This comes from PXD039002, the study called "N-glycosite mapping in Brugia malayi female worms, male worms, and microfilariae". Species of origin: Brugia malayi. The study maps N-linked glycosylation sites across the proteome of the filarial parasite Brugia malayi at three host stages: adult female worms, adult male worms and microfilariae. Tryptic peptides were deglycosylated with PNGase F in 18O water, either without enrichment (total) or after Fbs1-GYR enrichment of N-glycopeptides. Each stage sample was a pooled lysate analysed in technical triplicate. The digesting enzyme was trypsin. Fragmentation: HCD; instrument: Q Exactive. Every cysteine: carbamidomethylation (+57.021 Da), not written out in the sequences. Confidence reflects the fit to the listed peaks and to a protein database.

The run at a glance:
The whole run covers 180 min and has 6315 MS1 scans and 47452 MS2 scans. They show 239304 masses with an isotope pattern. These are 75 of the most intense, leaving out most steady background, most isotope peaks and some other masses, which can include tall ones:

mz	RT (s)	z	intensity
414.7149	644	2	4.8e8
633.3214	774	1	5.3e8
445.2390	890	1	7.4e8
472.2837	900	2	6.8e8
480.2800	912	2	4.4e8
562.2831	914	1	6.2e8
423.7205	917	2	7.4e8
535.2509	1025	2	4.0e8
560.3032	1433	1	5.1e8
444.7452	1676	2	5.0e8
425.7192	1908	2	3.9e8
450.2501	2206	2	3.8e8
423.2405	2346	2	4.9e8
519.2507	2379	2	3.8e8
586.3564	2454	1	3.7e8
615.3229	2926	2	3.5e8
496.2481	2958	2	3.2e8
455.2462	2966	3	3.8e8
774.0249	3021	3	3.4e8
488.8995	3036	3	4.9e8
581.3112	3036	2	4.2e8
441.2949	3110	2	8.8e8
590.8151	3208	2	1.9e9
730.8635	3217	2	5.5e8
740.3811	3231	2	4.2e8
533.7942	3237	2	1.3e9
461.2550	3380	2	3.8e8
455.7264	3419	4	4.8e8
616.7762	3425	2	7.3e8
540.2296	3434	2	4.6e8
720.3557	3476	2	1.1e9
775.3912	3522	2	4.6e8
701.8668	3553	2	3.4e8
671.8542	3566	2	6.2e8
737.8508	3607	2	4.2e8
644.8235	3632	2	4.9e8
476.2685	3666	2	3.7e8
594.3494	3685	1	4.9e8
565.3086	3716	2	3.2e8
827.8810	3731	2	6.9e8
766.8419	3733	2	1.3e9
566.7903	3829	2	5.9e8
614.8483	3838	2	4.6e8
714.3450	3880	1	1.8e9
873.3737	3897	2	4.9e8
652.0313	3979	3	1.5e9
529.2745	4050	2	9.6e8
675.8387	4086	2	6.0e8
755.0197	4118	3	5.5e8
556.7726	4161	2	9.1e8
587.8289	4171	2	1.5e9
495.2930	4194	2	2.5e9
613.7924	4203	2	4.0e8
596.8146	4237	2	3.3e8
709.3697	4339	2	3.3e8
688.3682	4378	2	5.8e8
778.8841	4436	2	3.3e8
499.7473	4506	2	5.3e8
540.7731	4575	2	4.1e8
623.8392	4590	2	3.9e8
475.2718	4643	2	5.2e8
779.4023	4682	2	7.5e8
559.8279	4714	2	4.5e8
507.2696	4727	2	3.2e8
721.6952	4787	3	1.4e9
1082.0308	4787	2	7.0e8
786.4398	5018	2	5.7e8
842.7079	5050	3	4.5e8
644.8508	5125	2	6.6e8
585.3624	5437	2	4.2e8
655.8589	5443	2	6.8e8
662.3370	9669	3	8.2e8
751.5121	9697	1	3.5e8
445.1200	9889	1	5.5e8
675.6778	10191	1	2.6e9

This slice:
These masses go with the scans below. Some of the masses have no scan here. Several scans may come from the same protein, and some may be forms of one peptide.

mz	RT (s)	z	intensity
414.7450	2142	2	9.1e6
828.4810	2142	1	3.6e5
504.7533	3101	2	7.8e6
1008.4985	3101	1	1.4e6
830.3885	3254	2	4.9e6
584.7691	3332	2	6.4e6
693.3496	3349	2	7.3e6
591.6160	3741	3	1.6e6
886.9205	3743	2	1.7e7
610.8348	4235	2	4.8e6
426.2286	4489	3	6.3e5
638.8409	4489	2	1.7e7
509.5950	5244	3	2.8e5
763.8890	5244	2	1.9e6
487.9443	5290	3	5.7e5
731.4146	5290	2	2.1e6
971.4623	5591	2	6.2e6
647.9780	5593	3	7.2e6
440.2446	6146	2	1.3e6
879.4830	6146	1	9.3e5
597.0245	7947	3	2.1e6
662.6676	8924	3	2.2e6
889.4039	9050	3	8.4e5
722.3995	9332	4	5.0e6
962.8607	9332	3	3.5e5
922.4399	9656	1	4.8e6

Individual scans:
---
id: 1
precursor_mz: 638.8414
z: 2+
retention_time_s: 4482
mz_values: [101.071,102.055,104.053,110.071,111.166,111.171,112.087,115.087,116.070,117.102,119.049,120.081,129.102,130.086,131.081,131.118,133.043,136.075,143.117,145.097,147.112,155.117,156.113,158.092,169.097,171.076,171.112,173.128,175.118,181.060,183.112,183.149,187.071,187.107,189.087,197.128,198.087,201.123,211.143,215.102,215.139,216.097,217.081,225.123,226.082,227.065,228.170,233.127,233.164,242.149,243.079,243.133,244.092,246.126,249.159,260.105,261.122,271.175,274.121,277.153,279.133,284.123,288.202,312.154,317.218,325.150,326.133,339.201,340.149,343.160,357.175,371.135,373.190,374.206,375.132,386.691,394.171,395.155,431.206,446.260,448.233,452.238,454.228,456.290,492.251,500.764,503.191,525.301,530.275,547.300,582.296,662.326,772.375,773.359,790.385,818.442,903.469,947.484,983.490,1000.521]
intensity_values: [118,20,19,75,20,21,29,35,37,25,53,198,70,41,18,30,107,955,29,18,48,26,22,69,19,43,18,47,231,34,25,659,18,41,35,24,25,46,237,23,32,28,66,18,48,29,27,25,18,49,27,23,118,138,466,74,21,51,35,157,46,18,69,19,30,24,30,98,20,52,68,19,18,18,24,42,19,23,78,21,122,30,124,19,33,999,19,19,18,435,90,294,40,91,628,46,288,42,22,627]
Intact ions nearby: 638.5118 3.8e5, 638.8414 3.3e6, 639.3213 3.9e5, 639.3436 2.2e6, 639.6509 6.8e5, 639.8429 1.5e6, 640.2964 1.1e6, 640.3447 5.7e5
Fragment annotation:
- 101.07: Q immonium
- 112.09: R-NH3 immonium
- 133.04: C(cam) immonium
- 136.08: Y immonium
- 158.09: y(1)-NH3
- 175.12: y(1)
- 183.15: internal PL-CO
- 187.11: internal DV-CO
- 211.14: internal PL
- 215.10: internal DV
- 216.10: internal QD-CO
- 233.13: internal YP-CO
- 242.15: internal LQ
- 244.09: internal QD
- 246.13: internal CI-CO
- 249.16: a(2)
- 260.11: internal VC
- 261.12: internal YP
- 271.18: y(2)-NH3
- 274.12: internal CI
- 277.15: b(2)
- 288.20: y(2)
- 339.20: internal PLQ
- 343.16: internal QDV
- 357.18: internal LQD
- 373.19: internal VCI
- 374.21: b(3)
- 375.13: internal DVC
- 386.69: y(6)-H2O^2
- 431.21: y(3)-NH3
- 448.23: y(3)
- 452.24: y(7)^2
- 454.23: internal PLQD
- 492.25: y(8)-NH3^2
- 500.76: y(8)^2
- 503.19: internal QDVC
- 530.28: y(4)-NH3
- 547.30: y(4)
- 582.30: y(9)^2
- 662.33: y(5)
- 772.38: y(6)-H2O
- 773.36: y(6)-NH3
- 790.39: y(6)
- 903.47: y(7)
- 983.49: y(8)-NH3
- 1000.52: y(8)
First choice: IYPLQDVCIR [0.99]
Protein: Small ribosomal subunit protein eS1 (Bma-rps-1, A8PJ38)

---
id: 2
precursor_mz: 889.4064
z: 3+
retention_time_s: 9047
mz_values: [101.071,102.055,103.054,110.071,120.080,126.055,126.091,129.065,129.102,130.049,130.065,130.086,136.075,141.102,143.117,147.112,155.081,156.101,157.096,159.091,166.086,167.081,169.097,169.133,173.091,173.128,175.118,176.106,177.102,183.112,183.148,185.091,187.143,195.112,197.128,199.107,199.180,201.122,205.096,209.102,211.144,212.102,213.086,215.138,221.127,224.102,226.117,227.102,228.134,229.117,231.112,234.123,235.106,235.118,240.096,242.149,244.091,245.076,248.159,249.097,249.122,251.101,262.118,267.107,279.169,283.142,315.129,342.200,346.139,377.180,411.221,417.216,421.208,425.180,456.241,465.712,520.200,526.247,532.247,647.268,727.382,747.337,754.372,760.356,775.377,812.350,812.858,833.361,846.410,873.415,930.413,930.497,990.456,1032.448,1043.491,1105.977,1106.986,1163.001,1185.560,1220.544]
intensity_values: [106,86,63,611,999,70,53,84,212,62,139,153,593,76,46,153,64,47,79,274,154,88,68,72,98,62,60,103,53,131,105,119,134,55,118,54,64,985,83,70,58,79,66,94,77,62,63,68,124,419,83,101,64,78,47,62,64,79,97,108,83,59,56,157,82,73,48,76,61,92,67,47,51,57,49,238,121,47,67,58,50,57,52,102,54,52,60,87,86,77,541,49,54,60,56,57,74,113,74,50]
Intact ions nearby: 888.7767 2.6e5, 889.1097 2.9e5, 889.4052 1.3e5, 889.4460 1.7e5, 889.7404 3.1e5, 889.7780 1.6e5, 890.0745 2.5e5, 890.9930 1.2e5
Fragment annotation:
- 102.06: E immonium
- 110.07: H immonium
- 120.08: F immonium
- 129.10: y(1)-H2O
- 130.09: y(1)-NH3
- 136.08: Y immonium
- 147.11: y(1)
- 157.10: internal PS-CO
- 159.09: W immonium
- 167.08: internal PS-H2O
- 183.15: internal IP-CO
- 185.09: internal PS
- 201.12: a(2)
- 211.14: internal IP
- 228.13: internal LN
- 229.12: b(2)
- 234.12: internal NF-CO
- 248.16: y(2)
- 249.10: internal EH-H2O
- 262.12: internal NF
- 267.11: internal EH
- 342.20: b(3)
- 411.22: y(3)
- 425.18: internal NFY
- 456.24: b(4)
- 465.71: y(8)^2
- 520.20: internal PSGYD
- 526.25: y(4)
- 812.35: b(12)^2
- 812.86: y(13)^2
- 833.36: y(7)
- 930.41: y(8)
- 1032.45: y(16)^2
- 1043.49: y(9)
- 1105.98: y(17)^2
- 1163.00: y(18)^2
First choice: DLLNFYFEHEWEIPSGYDYTK [0.99]
Protein: Bm2893, isoform b (Bm2893, A0A1I9G4I8)

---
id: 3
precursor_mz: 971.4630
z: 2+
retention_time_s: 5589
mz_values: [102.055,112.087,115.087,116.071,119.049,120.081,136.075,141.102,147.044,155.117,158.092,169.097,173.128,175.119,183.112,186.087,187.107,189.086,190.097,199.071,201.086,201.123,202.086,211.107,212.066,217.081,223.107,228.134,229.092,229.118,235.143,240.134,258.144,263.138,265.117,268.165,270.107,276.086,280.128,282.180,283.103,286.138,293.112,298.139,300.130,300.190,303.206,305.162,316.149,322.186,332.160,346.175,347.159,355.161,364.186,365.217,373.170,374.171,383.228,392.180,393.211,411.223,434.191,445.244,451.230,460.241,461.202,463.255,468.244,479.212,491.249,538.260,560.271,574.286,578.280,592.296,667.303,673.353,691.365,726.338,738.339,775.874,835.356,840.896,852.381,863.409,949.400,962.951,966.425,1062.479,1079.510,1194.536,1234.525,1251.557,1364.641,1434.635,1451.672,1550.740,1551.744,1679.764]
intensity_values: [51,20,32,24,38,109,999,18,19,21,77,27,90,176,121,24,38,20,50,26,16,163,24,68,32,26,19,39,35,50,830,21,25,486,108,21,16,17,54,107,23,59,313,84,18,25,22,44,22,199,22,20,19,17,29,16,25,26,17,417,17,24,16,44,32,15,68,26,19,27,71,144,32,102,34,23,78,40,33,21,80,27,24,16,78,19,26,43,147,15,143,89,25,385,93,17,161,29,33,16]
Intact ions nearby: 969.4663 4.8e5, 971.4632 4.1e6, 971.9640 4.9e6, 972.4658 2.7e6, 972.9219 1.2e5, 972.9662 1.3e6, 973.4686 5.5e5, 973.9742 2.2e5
Fragment annotation:
- 102.06: E immonium
- 112.09: R-NH3 immonium
- 120.08: F immonium
- 136.08: Y immonium
- 158.09: y(1)-NH3
- 169.10: internal VS-H2O
- 173.13: internal SL-CO
- 175.12: y(1)
- 183.11: internal SL-H2O
- 186.09: internal NA
- 187.11: internal VS
- 189.09: internal ES-CO
- 199.07: internal ES-H2O
- 201.09: internal AE
- 201.12: internal SL
- 211.11: internal EV-H2O
- 217.08: internal ES
- 228.13: internal LN
- 229.09: internal NN
- 229.12: internal EV
- 235.14: a(2)
- 240.13: internal SLG-H2O
- 258.14: internal SLG
- 263.14: b(2)
- 265.12: internal YE-CO
- 282.18: internal VSL-H2O
- 286.14: internal LGD
- 293.11: internal YE
- 298.14: internal EVS-H2O
- 300.13: internal NNA
- 300.19: internal VSL
- 305.16: y(2)-NH3
- 316.15: internal EVS
- 322.19: y(2)
- 364.19: a(3)
- 373.17: internal SLGD
- 374.17: b(3)-H2O
- 392.18: b(3)
- 451.23: y(3)
- 463.26: a(4)
- 479.21: internal YEVS
- 491.25: b(4)
- 538.26: y(4)
- 560.27: b(5)-H2O
- 578.28: b(5)
- 667.30: y(5)
- 673.35: b(6)-H2O
- 691.37: b(6)
- 726.34: y(13)^2
- 738.34: y(6)
- 775.87: y(14)^2
- 835.36: y(7)-NH3
- 852.38: y(7)
- 863.41: b(8)
- 949.40: y(8)-NH3
- 962.95: parent-NH3^2
- 966.43: y(8)
- 1062.48: y(9)-NH3
- 1079.51: y(9)
- 1194.54: y(10)
- 1234.53: y(11)-NH3
- 1251.56: y(11)
- 1364.64: y(12)
- 1434.64: y(13)-NH3
- 1451.67: y(13)
- 1550.74: y(14)
- 1551.74: y(14) isotope
First choice: VYEVSLGDLNNAESEFR [0.99]
Protein: Small ribosomal subunit protein eS1 (Bma-rps-1, A8PJ38)

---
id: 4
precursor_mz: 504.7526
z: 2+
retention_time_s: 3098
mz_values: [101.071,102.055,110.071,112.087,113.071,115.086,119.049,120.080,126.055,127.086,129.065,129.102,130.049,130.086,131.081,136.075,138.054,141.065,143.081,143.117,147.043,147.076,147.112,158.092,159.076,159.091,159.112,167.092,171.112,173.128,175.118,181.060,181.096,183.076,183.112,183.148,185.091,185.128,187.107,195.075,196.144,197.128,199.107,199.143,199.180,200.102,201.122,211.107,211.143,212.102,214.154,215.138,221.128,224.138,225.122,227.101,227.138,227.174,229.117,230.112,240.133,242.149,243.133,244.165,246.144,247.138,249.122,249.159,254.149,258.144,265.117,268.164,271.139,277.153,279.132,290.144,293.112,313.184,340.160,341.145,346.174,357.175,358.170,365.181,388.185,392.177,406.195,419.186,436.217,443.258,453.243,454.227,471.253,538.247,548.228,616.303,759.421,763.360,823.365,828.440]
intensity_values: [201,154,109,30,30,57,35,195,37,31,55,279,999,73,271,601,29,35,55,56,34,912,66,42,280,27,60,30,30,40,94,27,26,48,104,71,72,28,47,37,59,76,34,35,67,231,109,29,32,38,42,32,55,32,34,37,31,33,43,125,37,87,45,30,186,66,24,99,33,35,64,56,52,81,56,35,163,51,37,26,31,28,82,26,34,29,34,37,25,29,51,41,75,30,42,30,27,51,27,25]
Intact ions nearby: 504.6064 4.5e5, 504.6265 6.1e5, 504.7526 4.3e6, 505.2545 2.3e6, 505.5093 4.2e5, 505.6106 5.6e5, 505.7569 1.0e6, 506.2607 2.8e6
Fragment annotation:
- 101.07: Q immonium
- 102.06: E immonium
- 115.09: internal AA-CO
- 129.07: y(1)-H2O
- 130.05: y(1)-NH3
- 131.08: a(2)
- 136.08: Y immonium
- 141.07: b(2)-H2O
- 143.08: internal AA
- 147.08: y(1)
- 159.08: b(2)
- 200.10: internal AQ
- 212.10: b(3)-H2O
- 214.15: internal QL-CO
- 229.12: y(2)-NH3
- 230.11: b(3)
- 242.15: internal QL
- 246.14: y(2)
- 249.16: internal LY-CO
- 265.12: internal YE-CO
- 271.14: internal AAQ
- 277.15: internal LY
- 293.11: internal YE
- 313.18: internal AQL
- 340.16: b(4)-H2O
- 341.15: b(4)-NH3
- 357.18: y(3)-H2O
- 358.17: b(4)
- 388.19: internal LYE-H2O
- 392.18: internal YEV
- 406.20: internal LYE
- 443.26: a(5)
- 453.24: b(5)-H2O
- 454.23: b(5)-NH3
- 471.25: b(5)
- 538.25: y(4)
- 616.30: b(6)-H2O
- 763.36: b(7)
First choice: SAAQLYEVQ [0.99]
Protein: L-lactate dehydrogenase (Bma-ldh-1, A0A0I9N7Y1)

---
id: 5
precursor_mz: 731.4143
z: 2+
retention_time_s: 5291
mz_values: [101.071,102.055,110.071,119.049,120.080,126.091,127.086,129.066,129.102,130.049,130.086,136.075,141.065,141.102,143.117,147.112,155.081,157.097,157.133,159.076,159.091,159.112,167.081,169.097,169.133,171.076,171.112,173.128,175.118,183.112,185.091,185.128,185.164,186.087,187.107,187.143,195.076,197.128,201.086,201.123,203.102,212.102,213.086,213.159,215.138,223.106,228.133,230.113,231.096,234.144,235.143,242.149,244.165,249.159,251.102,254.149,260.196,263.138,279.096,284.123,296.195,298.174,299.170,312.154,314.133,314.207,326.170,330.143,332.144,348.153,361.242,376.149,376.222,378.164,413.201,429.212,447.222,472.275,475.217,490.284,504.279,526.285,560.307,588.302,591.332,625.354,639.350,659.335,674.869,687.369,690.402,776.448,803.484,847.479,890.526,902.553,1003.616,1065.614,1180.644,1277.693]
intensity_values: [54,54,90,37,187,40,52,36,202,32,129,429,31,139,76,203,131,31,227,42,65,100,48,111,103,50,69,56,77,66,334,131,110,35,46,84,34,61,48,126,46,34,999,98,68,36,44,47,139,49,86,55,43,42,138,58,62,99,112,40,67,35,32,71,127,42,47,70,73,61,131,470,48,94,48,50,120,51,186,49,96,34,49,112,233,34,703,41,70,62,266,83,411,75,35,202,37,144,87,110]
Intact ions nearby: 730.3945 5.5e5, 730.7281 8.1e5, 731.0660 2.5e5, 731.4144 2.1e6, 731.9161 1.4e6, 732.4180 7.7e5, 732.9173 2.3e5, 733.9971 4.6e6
Fragment annotation:
- 102.06: E immonium
- 129.10: y(1)-H2O
- 130.09: y(1)-NH3
- 136.08: Y immonium
- 147.11: y(1)
- 157.13: a(2)
- 185.13: b(2)
- 260.20: y(2)
- 284.12: internal APD
- 296.20: internal LVT-H2O
- 314.13: internal TET-H2O
- 314.21: internal LVT
- 332.14: internal TET
- 361.24: y(3)
- 376.15: internal PDY
- 376.22: internal YVL
- 378.16: internal DYV
- 472.28: y(4)-H2O
- 475.22: internal PDYV
- 490.28: y(4)
- 588.30: internal PDYVL
- 591.33: y(5)
- 639.35: y(11)^2
- 659.34: b(6)
- 674.87: y(12)^2
- 687.37: internal PDYVLV
- 690.40: y(6)
- 803.48: y(7)
- 902.55: y(8)
- 1065.61: y(9)
- 1180.64: y(10)
- 1277.69: y(11)
First choice: IAPDYVLVTETLK [0.99]
Protein: Aldehyde dehydrogenase (Bm1_51685, A0A1U7F3Y0)

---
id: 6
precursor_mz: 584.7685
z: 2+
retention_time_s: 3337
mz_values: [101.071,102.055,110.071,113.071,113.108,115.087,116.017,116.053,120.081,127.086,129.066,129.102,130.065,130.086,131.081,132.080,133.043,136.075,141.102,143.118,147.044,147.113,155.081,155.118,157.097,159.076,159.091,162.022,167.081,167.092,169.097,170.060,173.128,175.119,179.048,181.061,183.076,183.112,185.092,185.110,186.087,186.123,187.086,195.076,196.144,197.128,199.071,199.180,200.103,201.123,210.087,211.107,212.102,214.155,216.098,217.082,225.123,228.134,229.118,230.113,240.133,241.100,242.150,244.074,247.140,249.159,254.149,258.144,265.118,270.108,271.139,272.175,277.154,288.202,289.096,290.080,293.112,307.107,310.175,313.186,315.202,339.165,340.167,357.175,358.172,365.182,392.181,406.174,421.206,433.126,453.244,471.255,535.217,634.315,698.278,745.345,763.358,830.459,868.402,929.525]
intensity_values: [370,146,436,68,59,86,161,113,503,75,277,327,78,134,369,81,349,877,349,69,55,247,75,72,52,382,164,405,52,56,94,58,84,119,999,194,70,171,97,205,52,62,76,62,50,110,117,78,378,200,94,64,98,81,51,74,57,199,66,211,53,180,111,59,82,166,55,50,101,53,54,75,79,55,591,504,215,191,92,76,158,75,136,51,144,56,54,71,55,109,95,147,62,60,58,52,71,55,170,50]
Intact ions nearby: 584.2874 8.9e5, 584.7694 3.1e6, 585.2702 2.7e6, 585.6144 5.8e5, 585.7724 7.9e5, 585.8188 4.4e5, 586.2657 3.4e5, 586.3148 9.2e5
Relative to scan 4, this peptide measures about 160.03 Da heavier. The peaks in common include scan 4's b(2), b(3), b(4), b(5) and b(7). Shifted by that mass: scan 4's y(1) to 307.11 (y(2) here), y(2) to 406.17 (y(3) here), y(4) to 698.28 (y(5) here).
Fragment annotation:
- 101.07: Q immonium
- 102.06: E immonium
- 131.08: a(2)
- 133.04: C(cam) immonium
- 136.08: Y immonium
- 159.08: b(2)
- 179.05: y(1)
- 212.10: b(3)-H2O
- 230.11: b(3)
- 271.14: internal AAQ
- 289.10: y(2)-H2O
- 290.08: y(2)-NH3
- 307.11: y(2)
- 313.19: internal AQL
- 339.17: internal EVQ-H2O
- 357.18: internal EVQ
- 358.17: b(4)
- 392.18: internal YEV
- 406.17: y(3)
- 453.24: b(5)-H2O
- 471.26: b(5)
- 535.22: y(4)
- 634.32: b(6)
- 698.28: y(5)
- 745.35: b(7)-H2O
- 763.36: b(7)
First choice: SAAQLYEVQC [0.99]
Protein: L-lactate dehydrogenase (Bma-ldh-1, A0A0I9N7Y1)

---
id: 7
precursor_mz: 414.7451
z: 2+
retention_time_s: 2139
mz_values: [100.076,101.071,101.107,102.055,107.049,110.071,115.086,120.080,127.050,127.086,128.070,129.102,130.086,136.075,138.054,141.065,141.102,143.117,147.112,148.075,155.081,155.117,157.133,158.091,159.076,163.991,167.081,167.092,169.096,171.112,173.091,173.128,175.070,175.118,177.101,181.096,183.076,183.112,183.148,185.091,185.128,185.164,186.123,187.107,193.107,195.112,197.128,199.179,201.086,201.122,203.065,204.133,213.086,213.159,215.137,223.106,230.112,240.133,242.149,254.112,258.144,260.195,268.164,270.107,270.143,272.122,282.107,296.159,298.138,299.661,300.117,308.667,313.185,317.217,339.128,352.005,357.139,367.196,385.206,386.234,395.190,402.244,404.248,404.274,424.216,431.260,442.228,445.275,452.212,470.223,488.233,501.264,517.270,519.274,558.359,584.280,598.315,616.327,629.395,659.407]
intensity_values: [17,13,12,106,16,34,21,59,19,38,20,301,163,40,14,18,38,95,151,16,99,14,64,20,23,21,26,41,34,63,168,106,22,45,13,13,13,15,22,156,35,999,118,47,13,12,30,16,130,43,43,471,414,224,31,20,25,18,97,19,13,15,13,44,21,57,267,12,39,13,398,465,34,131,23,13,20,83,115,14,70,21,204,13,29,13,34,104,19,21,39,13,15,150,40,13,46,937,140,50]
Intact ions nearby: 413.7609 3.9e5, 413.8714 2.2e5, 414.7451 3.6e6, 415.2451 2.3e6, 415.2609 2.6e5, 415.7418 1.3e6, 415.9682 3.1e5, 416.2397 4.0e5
Fragment annotation:
- 101.11: K immonium
- 129.10: y(1)-H2O
- 130.09: y(1)-NH3
- 143.12: internal IG-CO
- 147.11: y(1)
- 171.11: internal IG
- 173.13: internal SI-CO
- 175.07: internal DS-CO
- 183.11: internal SI-H2O
- 185.09: internal PD-CO
- 185.16: a(2)
- 186.12: y(2)-H2O
- 187.11: y(2)-NH3
- 197.13: internal VP
- 201.12: internal SI
- 203.07: internal DS
- 204.13: y(2)
- 213.09: internal PD
- 213.16: b(2)
- 240.13: internal SIG-H2O
- 258.14: internal SIG
- 282.11: internal PDS-H2O
- 299.66: y(6)-H2O^2
- 300.12: internal PDS
- 308.67: y(6)^2
- 317.22: y(3)
- 386.23: y(4)-H2O
- 404.25: y(4)
- 470.22: internal PDSIG
- 501.26: y(5)-H2O
- 519.27: y(5)
- 598.32: y(6)-H2O
- 616.33: y(6)
First choice: LVPDSIGK [0.99]
Protein: Small ribosomal subunit protein eS1 (Bma-rps-1, A8PJ38)

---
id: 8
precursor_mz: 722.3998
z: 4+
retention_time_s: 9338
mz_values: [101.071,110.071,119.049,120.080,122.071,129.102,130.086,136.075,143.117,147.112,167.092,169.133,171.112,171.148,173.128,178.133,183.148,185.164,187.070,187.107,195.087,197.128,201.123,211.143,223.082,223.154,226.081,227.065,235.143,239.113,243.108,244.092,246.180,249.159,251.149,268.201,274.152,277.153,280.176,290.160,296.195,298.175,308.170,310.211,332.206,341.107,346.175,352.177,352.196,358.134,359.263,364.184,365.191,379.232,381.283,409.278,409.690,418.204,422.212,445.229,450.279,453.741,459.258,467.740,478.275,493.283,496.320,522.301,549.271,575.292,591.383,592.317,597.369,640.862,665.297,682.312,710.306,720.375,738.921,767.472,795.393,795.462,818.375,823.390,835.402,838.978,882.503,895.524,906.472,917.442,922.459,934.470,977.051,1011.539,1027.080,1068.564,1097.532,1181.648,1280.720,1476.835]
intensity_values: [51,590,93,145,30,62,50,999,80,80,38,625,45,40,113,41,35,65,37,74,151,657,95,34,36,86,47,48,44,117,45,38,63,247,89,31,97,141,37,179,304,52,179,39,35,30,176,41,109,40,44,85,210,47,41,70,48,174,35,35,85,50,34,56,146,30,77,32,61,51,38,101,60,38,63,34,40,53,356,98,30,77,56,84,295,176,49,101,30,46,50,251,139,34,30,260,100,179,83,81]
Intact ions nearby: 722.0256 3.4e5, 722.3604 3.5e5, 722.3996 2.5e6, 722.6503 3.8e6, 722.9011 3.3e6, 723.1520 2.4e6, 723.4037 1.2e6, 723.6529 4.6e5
Fragment annotation:
- 101.07: Q immonium
- 110.07: H immonium
- 129.10: y(1)-H2O
- 130.09: y(1)-NH3
- 136.08: Y immonium
- 143.12: a(2)
- 147.11: y(1)
- 167.09: internal HG-CO
- 169.13: internal PV-CO
- 171.11: b(2)
- 173.13: internal LS-CO
- 183.15: internal LP-CO
- 187.07: internal GE
- 195.09: internal HG
- 197.13: internal PV
- 201.12: internal LS
- 211.14: internal LP
- 223.15: internal LH-CO
- 239.11: internal TH
- 243.11: internal NQ
- 244.09: internal QD
- 246.18: y(2)
- 249.16: internal YL-CO
- 251.15: internal LH
- 277.15: internal YL
- 280.18: a(3)
- 290.16: b(3)-H2O
- 296.20: internal PVV
- 298.18: internal SLP
- 308.17: b(3)
- 310.21: internal LPV
- 346.18: internal YLS-H2O
- 352.18: b(7)-NH3^2
- 352.20: internal ITH
- 358.13: internal NQD
- 359.26: y(3)
- 364.18: internal YLS
- 365.19: b(4)
- 409.28: internal LPVV
- 409.69: b(8)-NH3^2
- 418.20: b(8)^2
- 422.21: internal HGIN
- 450.28: a(5)
- 467.74: b(9)^2
- 478.28: b(5)
- 496.32: y(4)
- 549.27: b(10)^2
- 575.29: b(6)-NH3
- 592.32: b(6)
- 597.37: y(5)
- 640.86: y(12)^2
- 720.38: b(7)
- 738.92: y(14)^2
- 767.47: y(7)
- 795.46: y(15)^2
- 818.38: b(8)-NH3
- 835.40: b(8)
- 838.98: y(16)^2
- 882.50: y(8)
- 895.52: y(17)^2
- 906.47: a(9)
- 917.44: b(9)-NH3
- 934.47: b(9)
- 977.05: y(18)^2
- 1011.54: y(9)
- 1068.56: y(10)
- 1097.53: b(10)
- 1181.65: y(11)
- 1280.72: y(12)
- 1476.84: y(14)
First choice: GLHGINQDVYLSLPVVLGEN[Deamidated]GITHIVK [0.99]
Protein: L-lactate dehydrogenase (Bma-ldh-1, A0A0I9N7Y1)

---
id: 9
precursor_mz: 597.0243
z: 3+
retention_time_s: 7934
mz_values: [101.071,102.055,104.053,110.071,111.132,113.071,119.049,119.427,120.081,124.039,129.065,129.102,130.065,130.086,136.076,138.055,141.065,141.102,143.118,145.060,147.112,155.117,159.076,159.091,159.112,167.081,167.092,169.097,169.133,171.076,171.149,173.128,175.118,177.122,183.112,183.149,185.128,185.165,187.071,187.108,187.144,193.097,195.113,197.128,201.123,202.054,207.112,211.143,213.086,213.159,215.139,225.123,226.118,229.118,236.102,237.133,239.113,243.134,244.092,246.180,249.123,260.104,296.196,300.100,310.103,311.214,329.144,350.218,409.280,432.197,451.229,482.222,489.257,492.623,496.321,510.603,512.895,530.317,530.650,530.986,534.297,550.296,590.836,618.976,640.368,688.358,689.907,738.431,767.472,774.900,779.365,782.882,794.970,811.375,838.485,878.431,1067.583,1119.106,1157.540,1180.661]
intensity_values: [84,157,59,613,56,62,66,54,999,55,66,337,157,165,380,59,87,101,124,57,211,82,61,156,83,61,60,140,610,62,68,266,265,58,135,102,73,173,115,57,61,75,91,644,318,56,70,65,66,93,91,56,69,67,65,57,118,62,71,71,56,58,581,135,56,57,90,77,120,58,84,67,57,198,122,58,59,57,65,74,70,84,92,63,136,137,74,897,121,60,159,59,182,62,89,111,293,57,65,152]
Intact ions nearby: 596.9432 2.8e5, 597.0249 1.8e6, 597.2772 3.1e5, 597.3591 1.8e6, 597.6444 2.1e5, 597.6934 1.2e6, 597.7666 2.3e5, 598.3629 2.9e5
Against scan 8, this peptide measures about 1097.52 Da lighter. The peaks in common include that scan's y(1), y(2), y(4) and y(7).
Fragment annotation:
- 102.06: E immonium
- 110.07: H immonium
- 129.10: y(1)-H2O
- 130.09: y(1)-NH3
- 147.11: y(1)
- 173.13: a(2)
- 183.11: b(2)-H2O
- 201.12: b(2)
- 246.18: y(2)
- 296.20: b(3)-H2O
- 350.22: internal HIV
- 409.28: internal LPVV
- 492.62: y(14)^3
- 496.32: y(4)
- 530.32: y(15)^3
- 530.65: y(15)^3 isotope
- 530.99: y(15)^3 2nd isotope
- 534.30: y(10)^2
- 590.84: y(11)^2
- 640.37: y(12)^2
- 689.91: y(13)^2
- 738.43: y(14)^2
- 767.47: y(7)
- 794.97: y(15)^2
- 838.49: y(16)^2
- 1067.58: y(10)
- 1180.66: y(11)
First choice: LSLPVVLGENGITHIVK [0.99]
Protein: L-lactate dehydrogenase (Bma-ldh-1, A0A0I9N7Y1)

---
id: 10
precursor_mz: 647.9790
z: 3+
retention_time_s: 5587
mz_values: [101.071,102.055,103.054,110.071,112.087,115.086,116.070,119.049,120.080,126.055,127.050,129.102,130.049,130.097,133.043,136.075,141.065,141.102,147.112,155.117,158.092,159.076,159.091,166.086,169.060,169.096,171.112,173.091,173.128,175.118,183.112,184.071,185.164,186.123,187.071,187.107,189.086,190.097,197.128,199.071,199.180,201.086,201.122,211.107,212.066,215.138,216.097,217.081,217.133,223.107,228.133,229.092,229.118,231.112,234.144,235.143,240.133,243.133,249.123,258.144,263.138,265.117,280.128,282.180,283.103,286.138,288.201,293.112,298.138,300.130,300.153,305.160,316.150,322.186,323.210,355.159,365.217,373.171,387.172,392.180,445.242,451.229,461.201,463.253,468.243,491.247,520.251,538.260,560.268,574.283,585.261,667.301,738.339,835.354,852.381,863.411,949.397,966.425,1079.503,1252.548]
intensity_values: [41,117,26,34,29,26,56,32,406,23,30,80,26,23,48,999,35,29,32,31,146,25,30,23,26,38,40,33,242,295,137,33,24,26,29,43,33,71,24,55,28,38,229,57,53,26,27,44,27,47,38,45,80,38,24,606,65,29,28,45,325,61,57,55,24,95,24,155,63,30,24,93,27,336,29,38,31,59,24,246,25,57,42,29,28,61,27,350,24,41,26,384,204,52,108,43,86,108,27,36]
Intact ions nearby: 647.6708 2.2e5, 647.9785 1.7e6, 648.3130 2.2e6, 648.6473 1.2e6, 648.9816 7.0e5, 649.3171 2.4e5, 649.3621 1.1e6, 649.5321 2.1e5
Same neutral mass as scan 3, at another charge and at about the same time. Shared peaks include scan 3's y(2), y(3), y(4), y(5), y(6), y(7), y(8) and y(9).
Fragment annotation:
- 102.06: E immonium
- 112.09: R-NH3 immonium
- 120.08: F immonium
- 136.08: Y immonium
- 158.09: y(1)-NH3
- 169.10: internal VS-H2O
- 171.11: internal LG
- 173.09: internal AE-CO
- 173.13: internal SL-CO
- 175.12: y(1)
- 183.11: internal SL-H2O
- 187.11: internal VS
- 189.09: internal ES-CO
- 199.07: internal ES-H2O
- 201.09: internal AE
- 201.12: internal SL
- 211.11: internal EV-H2O
- 217.08: internal ES
- 228.13: internal LN
- 229.09: internal NN
- 229.12: internal EV
- 235.14: a(2)
- 240.13: internal SLG-H2O
- 258.14: internal SLG
- 263.14: b(2)
- 265.12: internal YE-CO
- 286.14: internal LGD
- 293.11: internal YE
- 298.14: internal EVS-H2O
- 300.13: internal NNA
- 305.16: y(2)-NH3
- 316.15: internal EVS
- 322.19: y(2)
- 373.17: internal SLGD
- 392.18: b(3)
- 451.23: y(3)
- 463.25: a(4)
- 491.25: b(4)
- 520.25: y(4)-H2O
- 538.26: y(4)
- 560.27: b(5)-H2O
- 667.30: y(5)
- 738.34: y(6)
- 835.35: y(7)-NH3
- 852.38: y(7)
- 863.41: b(8)
- 949.40: y(8)-NH3
- 966.43: y(8)
- 1079.50: y(9)
First choice: VYEVSLGDLNNAESEFR [0.99]
Protein: Small ribosomal subunit protein eS1 (Bma-rps-1, A8PJ38)

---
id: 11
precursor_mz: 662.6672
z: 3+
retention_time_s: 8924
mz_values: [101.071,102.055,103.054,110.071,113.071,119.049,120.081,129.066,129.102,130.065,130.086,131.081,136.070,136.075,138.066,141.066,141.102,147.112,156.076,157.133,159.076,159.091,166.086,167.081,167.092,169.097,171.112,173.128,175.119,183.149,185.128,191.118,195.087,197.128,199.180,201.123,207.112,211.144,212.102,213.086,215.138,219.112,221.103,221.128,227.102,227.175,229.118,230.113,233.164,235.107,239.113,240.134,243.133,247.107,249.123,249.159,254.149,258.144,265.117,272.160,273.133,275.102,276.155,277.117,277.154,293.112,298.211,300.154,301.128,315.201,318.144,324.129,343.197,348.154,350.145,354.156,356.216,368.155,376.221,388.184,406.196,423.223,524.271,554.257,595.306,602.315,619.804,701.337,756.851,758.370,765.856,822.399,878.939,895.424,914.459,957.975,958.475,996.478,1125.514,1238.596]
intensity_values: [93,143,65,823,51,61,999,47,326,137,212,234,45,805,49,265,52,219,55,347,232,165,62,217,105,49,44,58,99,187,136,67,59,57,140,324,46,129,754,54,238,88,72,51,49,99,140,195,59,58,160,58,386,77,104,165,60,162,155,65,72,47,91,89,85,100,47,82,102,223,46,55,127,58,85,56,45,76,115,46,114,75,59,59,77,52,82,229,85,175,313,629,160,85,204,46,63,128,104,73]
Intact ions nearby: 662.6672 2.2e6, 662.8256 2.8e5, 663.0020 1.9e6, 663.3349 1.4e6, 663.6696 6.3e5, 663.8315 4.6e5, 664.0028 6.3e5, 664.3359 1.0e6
Fragment annotation:
- 102.06: E immonium
- 110.07: H immonium
- 120.08: F immonium
- 129.10: y(1)-H2O
- 130.09: y(1)-NH3
- 131.08: a(2)
- 136.08: Y immonium
- 141.07: b(2)-H2O
- 147.11: y(1)
- 157.13: internal AI-CO
- 159.08: b(2)
- 185.13: internal AI
- 199.18: internal IL-CO
- 207.11: internal YA-CO
- 212.10: b(3)-H2O
- 215.14: internal LE-CO
- 221.10: internal TH-H2O
- 221.13: internal TF-CO
- 227.18: internal IL
- 230.11: b(3)
- 235.11: internal YA
- 239.11: internal TH
- 243.13: internal LE
- 249.12: internal TF
- 249.16: internal YL-CO
- 254.15: internal SAI-H2O
- 258.14: y(2)-H2O
- 265.12: internal EY-CO
- 272.16: internal SAI
- 273.13: internal HY-CO
- 275.10: internal EY-H2O
- 276.16: y(2)
- 277.12: internal FE
- 277.15: internal YL
- 293.11: internal EY
- 298.21: internal AIL
- 301.13: internal HY
- 315.20: a(4)
- 343.20: b(4)
- 350.15: internal ETH-H2O
- 356.22: internal ILE
- 368.16: internal ETH
- 406.20: y(3)-NH3
- 423.22: y(3)
- 524.27: y(4)
- 554.26: y(9)-H2O^2
- 595.31: y(5)
- 619.80: y(10)^2
- 701.34: y(11)^2
- 756.85: y(12)-H2O^2
- 758.37: y(6)
- 765.86: y(12)^2
- 822.40: y(13)^2
- 878.94: y(14)^2
- 895.42: y(7)
- 914.46: y(15)^2
- 957.98: y(16)^2
- 958.48: y(16)^2 isotope
- 996.48: y(8)
- 1125.51: y(9)
- 1238.60: y(10)
First choice: ASAILEYLETHYATFEK [0.99]
Protein: COP9 signalosome complex subunit 3 (Bma-csn-3, A0A0K0IN04)

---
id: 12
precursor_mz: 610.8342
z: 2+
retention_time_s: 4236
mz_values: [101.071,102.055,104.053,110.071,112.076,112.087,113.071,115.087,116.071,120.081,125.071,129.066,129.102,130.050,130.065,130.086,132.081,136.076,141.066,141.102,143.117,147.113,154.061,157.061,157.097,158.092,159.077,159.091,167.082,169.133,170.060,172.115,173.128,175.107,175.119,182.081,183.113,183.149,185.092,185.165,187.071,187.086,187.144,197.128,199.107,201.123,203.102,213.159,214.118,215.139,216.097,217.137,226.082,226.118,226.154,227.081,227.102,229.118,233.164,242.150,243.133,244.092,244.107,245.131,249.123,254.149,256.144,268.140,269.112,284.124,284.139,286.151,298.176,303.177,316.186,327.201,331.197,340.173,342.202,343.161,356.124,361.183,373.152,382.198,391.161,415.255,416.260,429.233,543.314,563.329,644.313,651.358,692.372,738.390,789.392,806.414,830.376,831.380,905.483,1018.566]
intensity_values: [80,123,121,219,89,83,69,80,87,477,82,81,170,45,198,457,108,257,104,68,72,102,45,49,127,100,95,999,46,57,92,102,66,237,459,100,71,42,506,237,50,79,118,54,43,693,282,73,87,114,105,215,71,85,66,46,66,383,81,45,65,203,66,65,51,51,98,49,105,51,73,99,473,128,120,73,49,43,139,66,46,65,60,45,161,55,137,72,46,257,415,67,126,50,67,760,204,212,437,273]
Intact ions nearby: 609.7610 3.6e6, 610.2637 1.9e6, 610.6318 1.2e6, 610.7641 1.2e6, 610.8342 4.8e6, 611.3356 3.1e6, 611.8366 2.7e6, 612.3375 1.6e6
Fragment annotation:
- 101.07: Q immonium
- 102.06: E immonium
- 112.09: R-NH3 immonium
- 120.08: F immonium
- 158.09: y(1)-NH3
- 175.11: a(2)
- 175.12: y(1)
- 185.09: b(2)-H2O
- 203.10: b(2)
- 286.15: y(2)-NH3
- 298.18: b(3)-H2O
- 303.18: y(2)
- 316.19: b(3)
- 327.20: internal LVN
- 343.16: internal VNE
- 373.15: internal NEF-H2O
- 391.16: internal NEF
- 415.26: b(4)
- 416.26: y(3)
- 563.33: y(4)
- 692.37: y(5)
- 789.39: y(6)-NH3
- 806.41: y(6)
- 905.48: y(7)
- 1018.57: y(8)
First choice: TTLVNEFIQR [0.99]
Protein: Aldehyde dehydrogenase (Bm1_51685, A0A1U7F3Y0)

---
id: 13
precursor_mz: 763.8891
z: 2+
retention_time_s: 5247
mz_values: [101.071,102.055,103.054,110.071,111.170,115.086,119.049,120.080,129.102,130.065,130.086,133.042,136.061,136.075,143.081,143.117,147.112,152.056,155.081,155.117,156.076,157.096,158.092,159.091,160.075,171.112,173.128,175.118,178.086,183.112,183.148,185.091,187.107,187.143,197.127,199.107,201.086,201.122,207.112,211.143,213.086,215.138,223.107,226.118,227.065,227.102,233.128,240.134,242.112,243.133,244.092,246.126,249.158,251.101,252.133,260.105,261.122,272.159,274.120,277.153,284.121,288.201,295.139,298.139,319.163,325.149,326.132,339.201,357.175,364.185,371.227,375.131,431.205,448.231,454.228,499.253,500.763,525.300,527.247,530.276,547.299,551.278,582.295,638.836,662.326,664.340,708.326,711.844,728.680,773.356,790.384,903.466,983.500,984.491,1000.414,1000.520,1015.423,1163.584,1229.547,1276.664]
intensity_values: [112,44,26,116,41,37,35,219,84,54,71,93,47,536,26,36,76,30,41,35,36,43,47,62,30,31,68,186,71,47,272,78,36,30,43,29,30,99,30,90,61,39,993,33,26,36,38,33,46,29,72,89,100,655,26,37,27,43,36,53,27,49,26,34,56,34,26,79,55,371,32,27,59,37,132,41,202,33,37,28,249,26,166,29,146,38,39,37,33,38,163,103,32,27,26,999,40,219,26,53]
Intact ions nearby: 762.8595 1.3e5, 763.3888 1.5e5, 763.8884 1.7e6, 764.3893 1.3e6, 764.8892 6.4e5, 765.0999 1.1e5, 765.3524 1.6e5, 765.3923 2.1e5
Against scan 1, this peptide measures about 250.10 Da heavier. Recurring here: that scan's y(3), y(4), y(5), y(6), y(7), y(8), y(8)^2 and y(9)^2. Moved by the same mass: scan 1's b(2) to 527.25 (b(4) here).
Fragment annotation:
- 101.07: Q immonium
- 133.04: C(cam) immonium
- 136.08: Y immonium
- 158.09: y(1)-NH3
- 175.12: y(1)
- 183.15: internal PL-CO
- 211.14: internal PL
- 223.11: a(2)
- 233.13: internal YP-CO
- 244.09: internal QD
- 246.13: internal CI-CO
- 249.16: internal YI-CO
- 251.10: b(2)
- 260.11: internal VC
- 261.12: internal YP
- 274.12: internal CI
- 277.15: internal YI
- 288.20: y(2)
- 339.20: internal PLQ
- 357.18: internal LQD
- 364.19: b(3)
- 375.13: internal DVC
- 431.21: y(3)-NH3
- 448.23: y(3)
- 454.23: internal PLQD
- 499.25: a(4)
- 500.76: y(8)^2
- 527.25: b(4)
- 530.28: y(4)-NH3
- 547.30: y(4)
- 582.30: y(9)^2
- 638.84: y(10)^2
- 662.33: y(5)
- 773.36: y(6)-NH3
- 790.38: y(6)
- 903.47: y(7)
- 983.50: y(8)-NH3
- 1000.52: y(8)
- 1163.58: y(9)
- 1276.66: y(10)
First choice: SYIYPLQDVCIR [0.99]
Protein: Small ribosomal subunit protein eS1 (Bma-rps-1, A8PJ38)

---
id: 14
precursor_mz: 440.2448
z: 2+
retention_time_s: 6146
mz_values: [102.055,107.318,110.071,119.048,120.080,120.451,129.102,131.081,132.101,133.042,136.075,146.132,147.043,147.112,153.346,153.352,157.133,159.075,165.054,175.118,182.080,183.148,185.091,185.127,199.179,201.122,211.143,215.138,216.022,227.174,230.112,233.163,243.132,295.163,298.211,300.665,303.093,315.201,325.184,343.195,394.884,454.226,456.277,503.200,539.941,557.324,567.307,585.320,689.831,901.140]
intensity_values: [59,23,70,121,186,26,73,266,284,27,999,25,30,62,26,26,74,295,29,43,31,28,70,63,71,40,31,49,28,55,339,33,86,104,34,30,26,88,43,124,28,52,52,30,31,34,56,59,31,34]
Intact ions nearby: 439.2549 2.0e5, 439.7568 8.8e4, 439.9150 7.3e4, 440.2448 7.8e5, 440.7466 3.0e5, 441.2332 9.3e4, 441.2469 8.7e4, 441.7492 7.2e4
Against scan 11, this peptide measures about 1106.50 Da lighter. Recurring here: that scan's b(2), b(3) and b(4).
Fragment annotation:
- 102.06: E immonium
- 131.08: a(2)
- 132.10: y(1)
- 136.08: Y immonium
- 157.13: internal AI-CO
- 159.08: b(2)
- 185.13: internal AI
- 199.18: internal IL-CO
- 215.14: internal LE-CO
- 227.17: internal IL
- 230.11: b(3)
- 243.13: internal LE
- 295.16: y(2)
- 298.21: internal AIL
- 315.20: a(4)
- 325.18: b(4)-H2O
- 343.20: b(4)
- 456.28: b(5)
- 557.32: a(6)
- 567.31: b(6)-H2O
- 585.32: b(6)
First choice: ASAILEYL [0.99]
Protein: COP9 signalosome complex subunit 3 (Bma-csn-3, A0A0K0IN04)

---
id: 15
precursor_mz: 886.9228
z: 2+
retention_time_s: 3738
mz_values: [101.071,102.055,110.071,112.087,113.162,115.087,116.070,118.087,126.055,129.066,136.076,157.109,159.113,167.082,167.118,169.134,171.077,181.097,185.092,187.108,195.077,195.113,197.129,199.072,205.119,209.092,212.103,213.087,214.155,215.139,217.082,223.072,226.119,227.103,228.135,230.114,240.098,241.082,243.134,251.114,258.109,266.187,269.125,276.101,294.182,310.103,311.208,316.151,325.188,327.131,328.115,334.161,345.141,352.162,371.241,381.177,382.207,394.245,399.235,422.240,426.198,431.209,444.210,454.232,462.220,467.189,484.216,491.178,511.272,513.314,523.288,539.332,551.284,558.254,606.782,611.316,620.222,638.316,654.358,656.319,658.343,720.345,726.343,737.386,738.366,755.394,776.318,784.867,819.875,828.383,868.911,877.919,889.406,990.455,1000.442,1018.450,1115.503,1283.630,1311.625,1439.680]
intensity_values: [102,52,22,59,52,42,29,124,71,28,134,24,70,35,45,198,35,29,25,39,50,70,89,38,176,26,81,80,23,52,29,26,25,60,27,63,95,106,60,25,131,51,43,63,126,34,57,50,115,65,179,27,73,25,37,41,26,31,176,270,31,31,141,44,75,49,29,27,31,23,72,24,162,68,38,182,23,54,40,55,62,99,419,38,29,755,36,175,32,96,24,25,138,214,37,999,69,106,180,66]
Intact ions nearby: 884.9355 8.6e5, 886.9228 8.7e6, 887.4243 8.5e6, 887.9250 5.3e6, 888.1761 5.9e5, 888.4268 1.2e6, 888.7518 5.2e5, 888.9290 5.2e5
Fragment annotation:
- 101.07: Q immonium
- 102.06: E immonium
- 112.09: R-NH3 immonium
- 118.09: y(1)
- 136.08: Y immonium
- 167.12: internal PP-CO
- 169.13: internal PV-CO
- 185.09: internal PD-CO
- 187.11: y(2)-H2O
- 195.11: internal PP
- 197.13: internal PV
- 199.07: internal ES-H2O
- 205.12: y(2)
- 209.09: internal EP-H2O
- 213.09: internal PD
- 215.14: a(2)
- 217.08: internal ES
- 227.10: internal EP
- 228.14: internal VQ
- 230.11: internal QE-CO
- 240.10: internal QE-H2O
- 243.13: b(2)
- 258.11: internal QE
- 294.18: internal PPV
- 316.15: y(3)-H2O
- 325.19: internal PVQ
- 327.13: internal QES-H2O
- 328.12: internal PDD
- 334.16: y(3)
- 345.14: internal QES
- 371.24: a(3)
- 382.21: b(3)-NH3
- 399.24: b(3)
- 422.24: internal PPVQ
- 444.21: y(4)-H2O
- 454.23: internal PVQE
- 462.22: y(4)
- 484.22: internal RPDD
- 491.18: internal PDDY
- 551.28: internal PPVQE
- 558.25: b(9)^2
- 606.78: b(10)^2
- 611.32: b(5)
- 620.22: internal PDDYE
- 638.32: internal PPVQES
- 656.32: b(11)^2
- 658.34: y(6)
- 720.35: b(12)^2
- 726.34: b(6)
- 737.39: y(7)-H2O
- 738.37: y(7)-NH3
- 755.39: y(7)
- 784.87: b(13)^2
- 819.88: b(14)-NH3^2
- 828.38: b(14)^2
- 877.92: parent-H2O^2
- 889.41: b(7)
- 990.46: a(8)
- 1000.44: b(8)-H2O
- 1018.45: b(8)
- 1115.50: b(9)
- 1283.63: a(11)
- 1311.63: b(11)
- 1439.68: b(12)
First choice: IERPDDYEPPVQESV [0.99]
Protein: Small ribosomal subunit protein eS1 (Bma-rps-1, A8PJ38)

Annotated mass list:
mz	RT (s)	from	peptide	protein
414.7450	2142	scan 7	LVPDSIGK	Bma-rps-1
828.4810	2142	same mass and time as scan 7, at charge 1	LVPDSIGK	Bma-rps-1
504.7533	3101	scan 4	SAAQLYEVQ	Bma-ldh-1
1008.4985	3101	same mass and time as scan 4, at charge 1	SAAQLYEVQ	Bma-ldh-1
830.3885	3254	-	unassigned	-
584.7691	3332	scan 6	SAAQLYEVQC	Bma-ldh-1
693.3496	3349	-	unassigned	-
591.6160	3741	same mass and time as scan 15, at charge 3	IERPDDYEPPVQESV	Bma-rps-1
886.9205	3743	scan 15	IERPDDYEPPVQESV	Bma-rps-1
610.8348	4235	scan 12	TTLVNEFIQR	Aldehyde dehydrogenase (A0A1U7F3Y0)
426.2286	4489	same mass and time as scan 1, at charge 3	IYPLQDVCIR	Bma-rps-1
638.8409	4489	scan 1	IYPLQDVCIR	Bma-rps-1
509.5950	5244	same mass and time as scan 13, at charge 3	SYIYPLQDVCIR	Bma-rps-1
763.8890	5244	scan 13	SYIYPLQDVCIR	Bma-rps-1
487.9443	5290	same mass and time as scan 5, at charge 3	IAPDYVLVTETLK	Aldehyde dehydrogenase (A0A1U7F3Y0)
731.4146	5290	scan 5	IAPDYVLVTETLK	Aldehyde dehydrogenase (A0A1U7F3Y0)
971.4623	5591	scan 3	VYEVSLGDLNNAESEFR	Bma-rps-1
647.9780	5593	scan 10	VYEVSLGDLNNAESEFR	Bma-rps-1
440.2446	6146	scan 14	ASAILEYL	Bma-csn-3
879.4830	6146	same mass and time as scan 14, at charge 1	ASAILEYL	Bma-csn-3
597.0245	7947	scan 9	LSLPVVLGENGITHIVK	Bma-ldh-1
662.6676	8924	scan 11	ASAILEYLETHYATFEK	Bma-csn-3
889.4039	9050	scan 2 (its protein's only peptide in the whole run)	DLLNFYFEHEWEIPSGYDYTK	Bm2893, isoform b (A0A1I9G4I8) (rests on one peptide)
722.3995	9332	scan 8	GLHGINQDVYLSLPVVLGEN[Deamidated]GITHIVK	Bma-ldh-1
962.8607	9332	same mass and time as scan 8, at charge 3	GLHGINQDVYLSLPVVLGEN[Deamidated]GITHIVK	Bma-ldh-1
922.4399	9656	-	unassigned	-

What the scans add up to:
- Scans 1, 3, 7, 10, 13 and 15: 5 peptides of Small ribosomal subunit protein eS1 (Bma-rps-1, A8PJ38). These scans cover residues 63-79, 185-192, 199-210 and 243-257 of its 257 residues.
- Scans 4, 6, 8 and 9: 4 peptides of L-lactate dehydrogenase (Bma-ldh-1, A0A0I9N7Y1). These scans cover residues 298-324 and 338-347 of its 352 residues.
- Scans 5 and 12: 2 peptides of Aldehyde dehydrogenase (Bm1_51685, A0A1U7F3Y0). These scans cover residues 252-274 of its 510 residues.
- Scans 11 and 14: 2 peptides of COP9 signalosome complex subunit 3 (Bma-csn-3, A0A0K0IN04). These scans cover residues 289-305 of its 465 residues.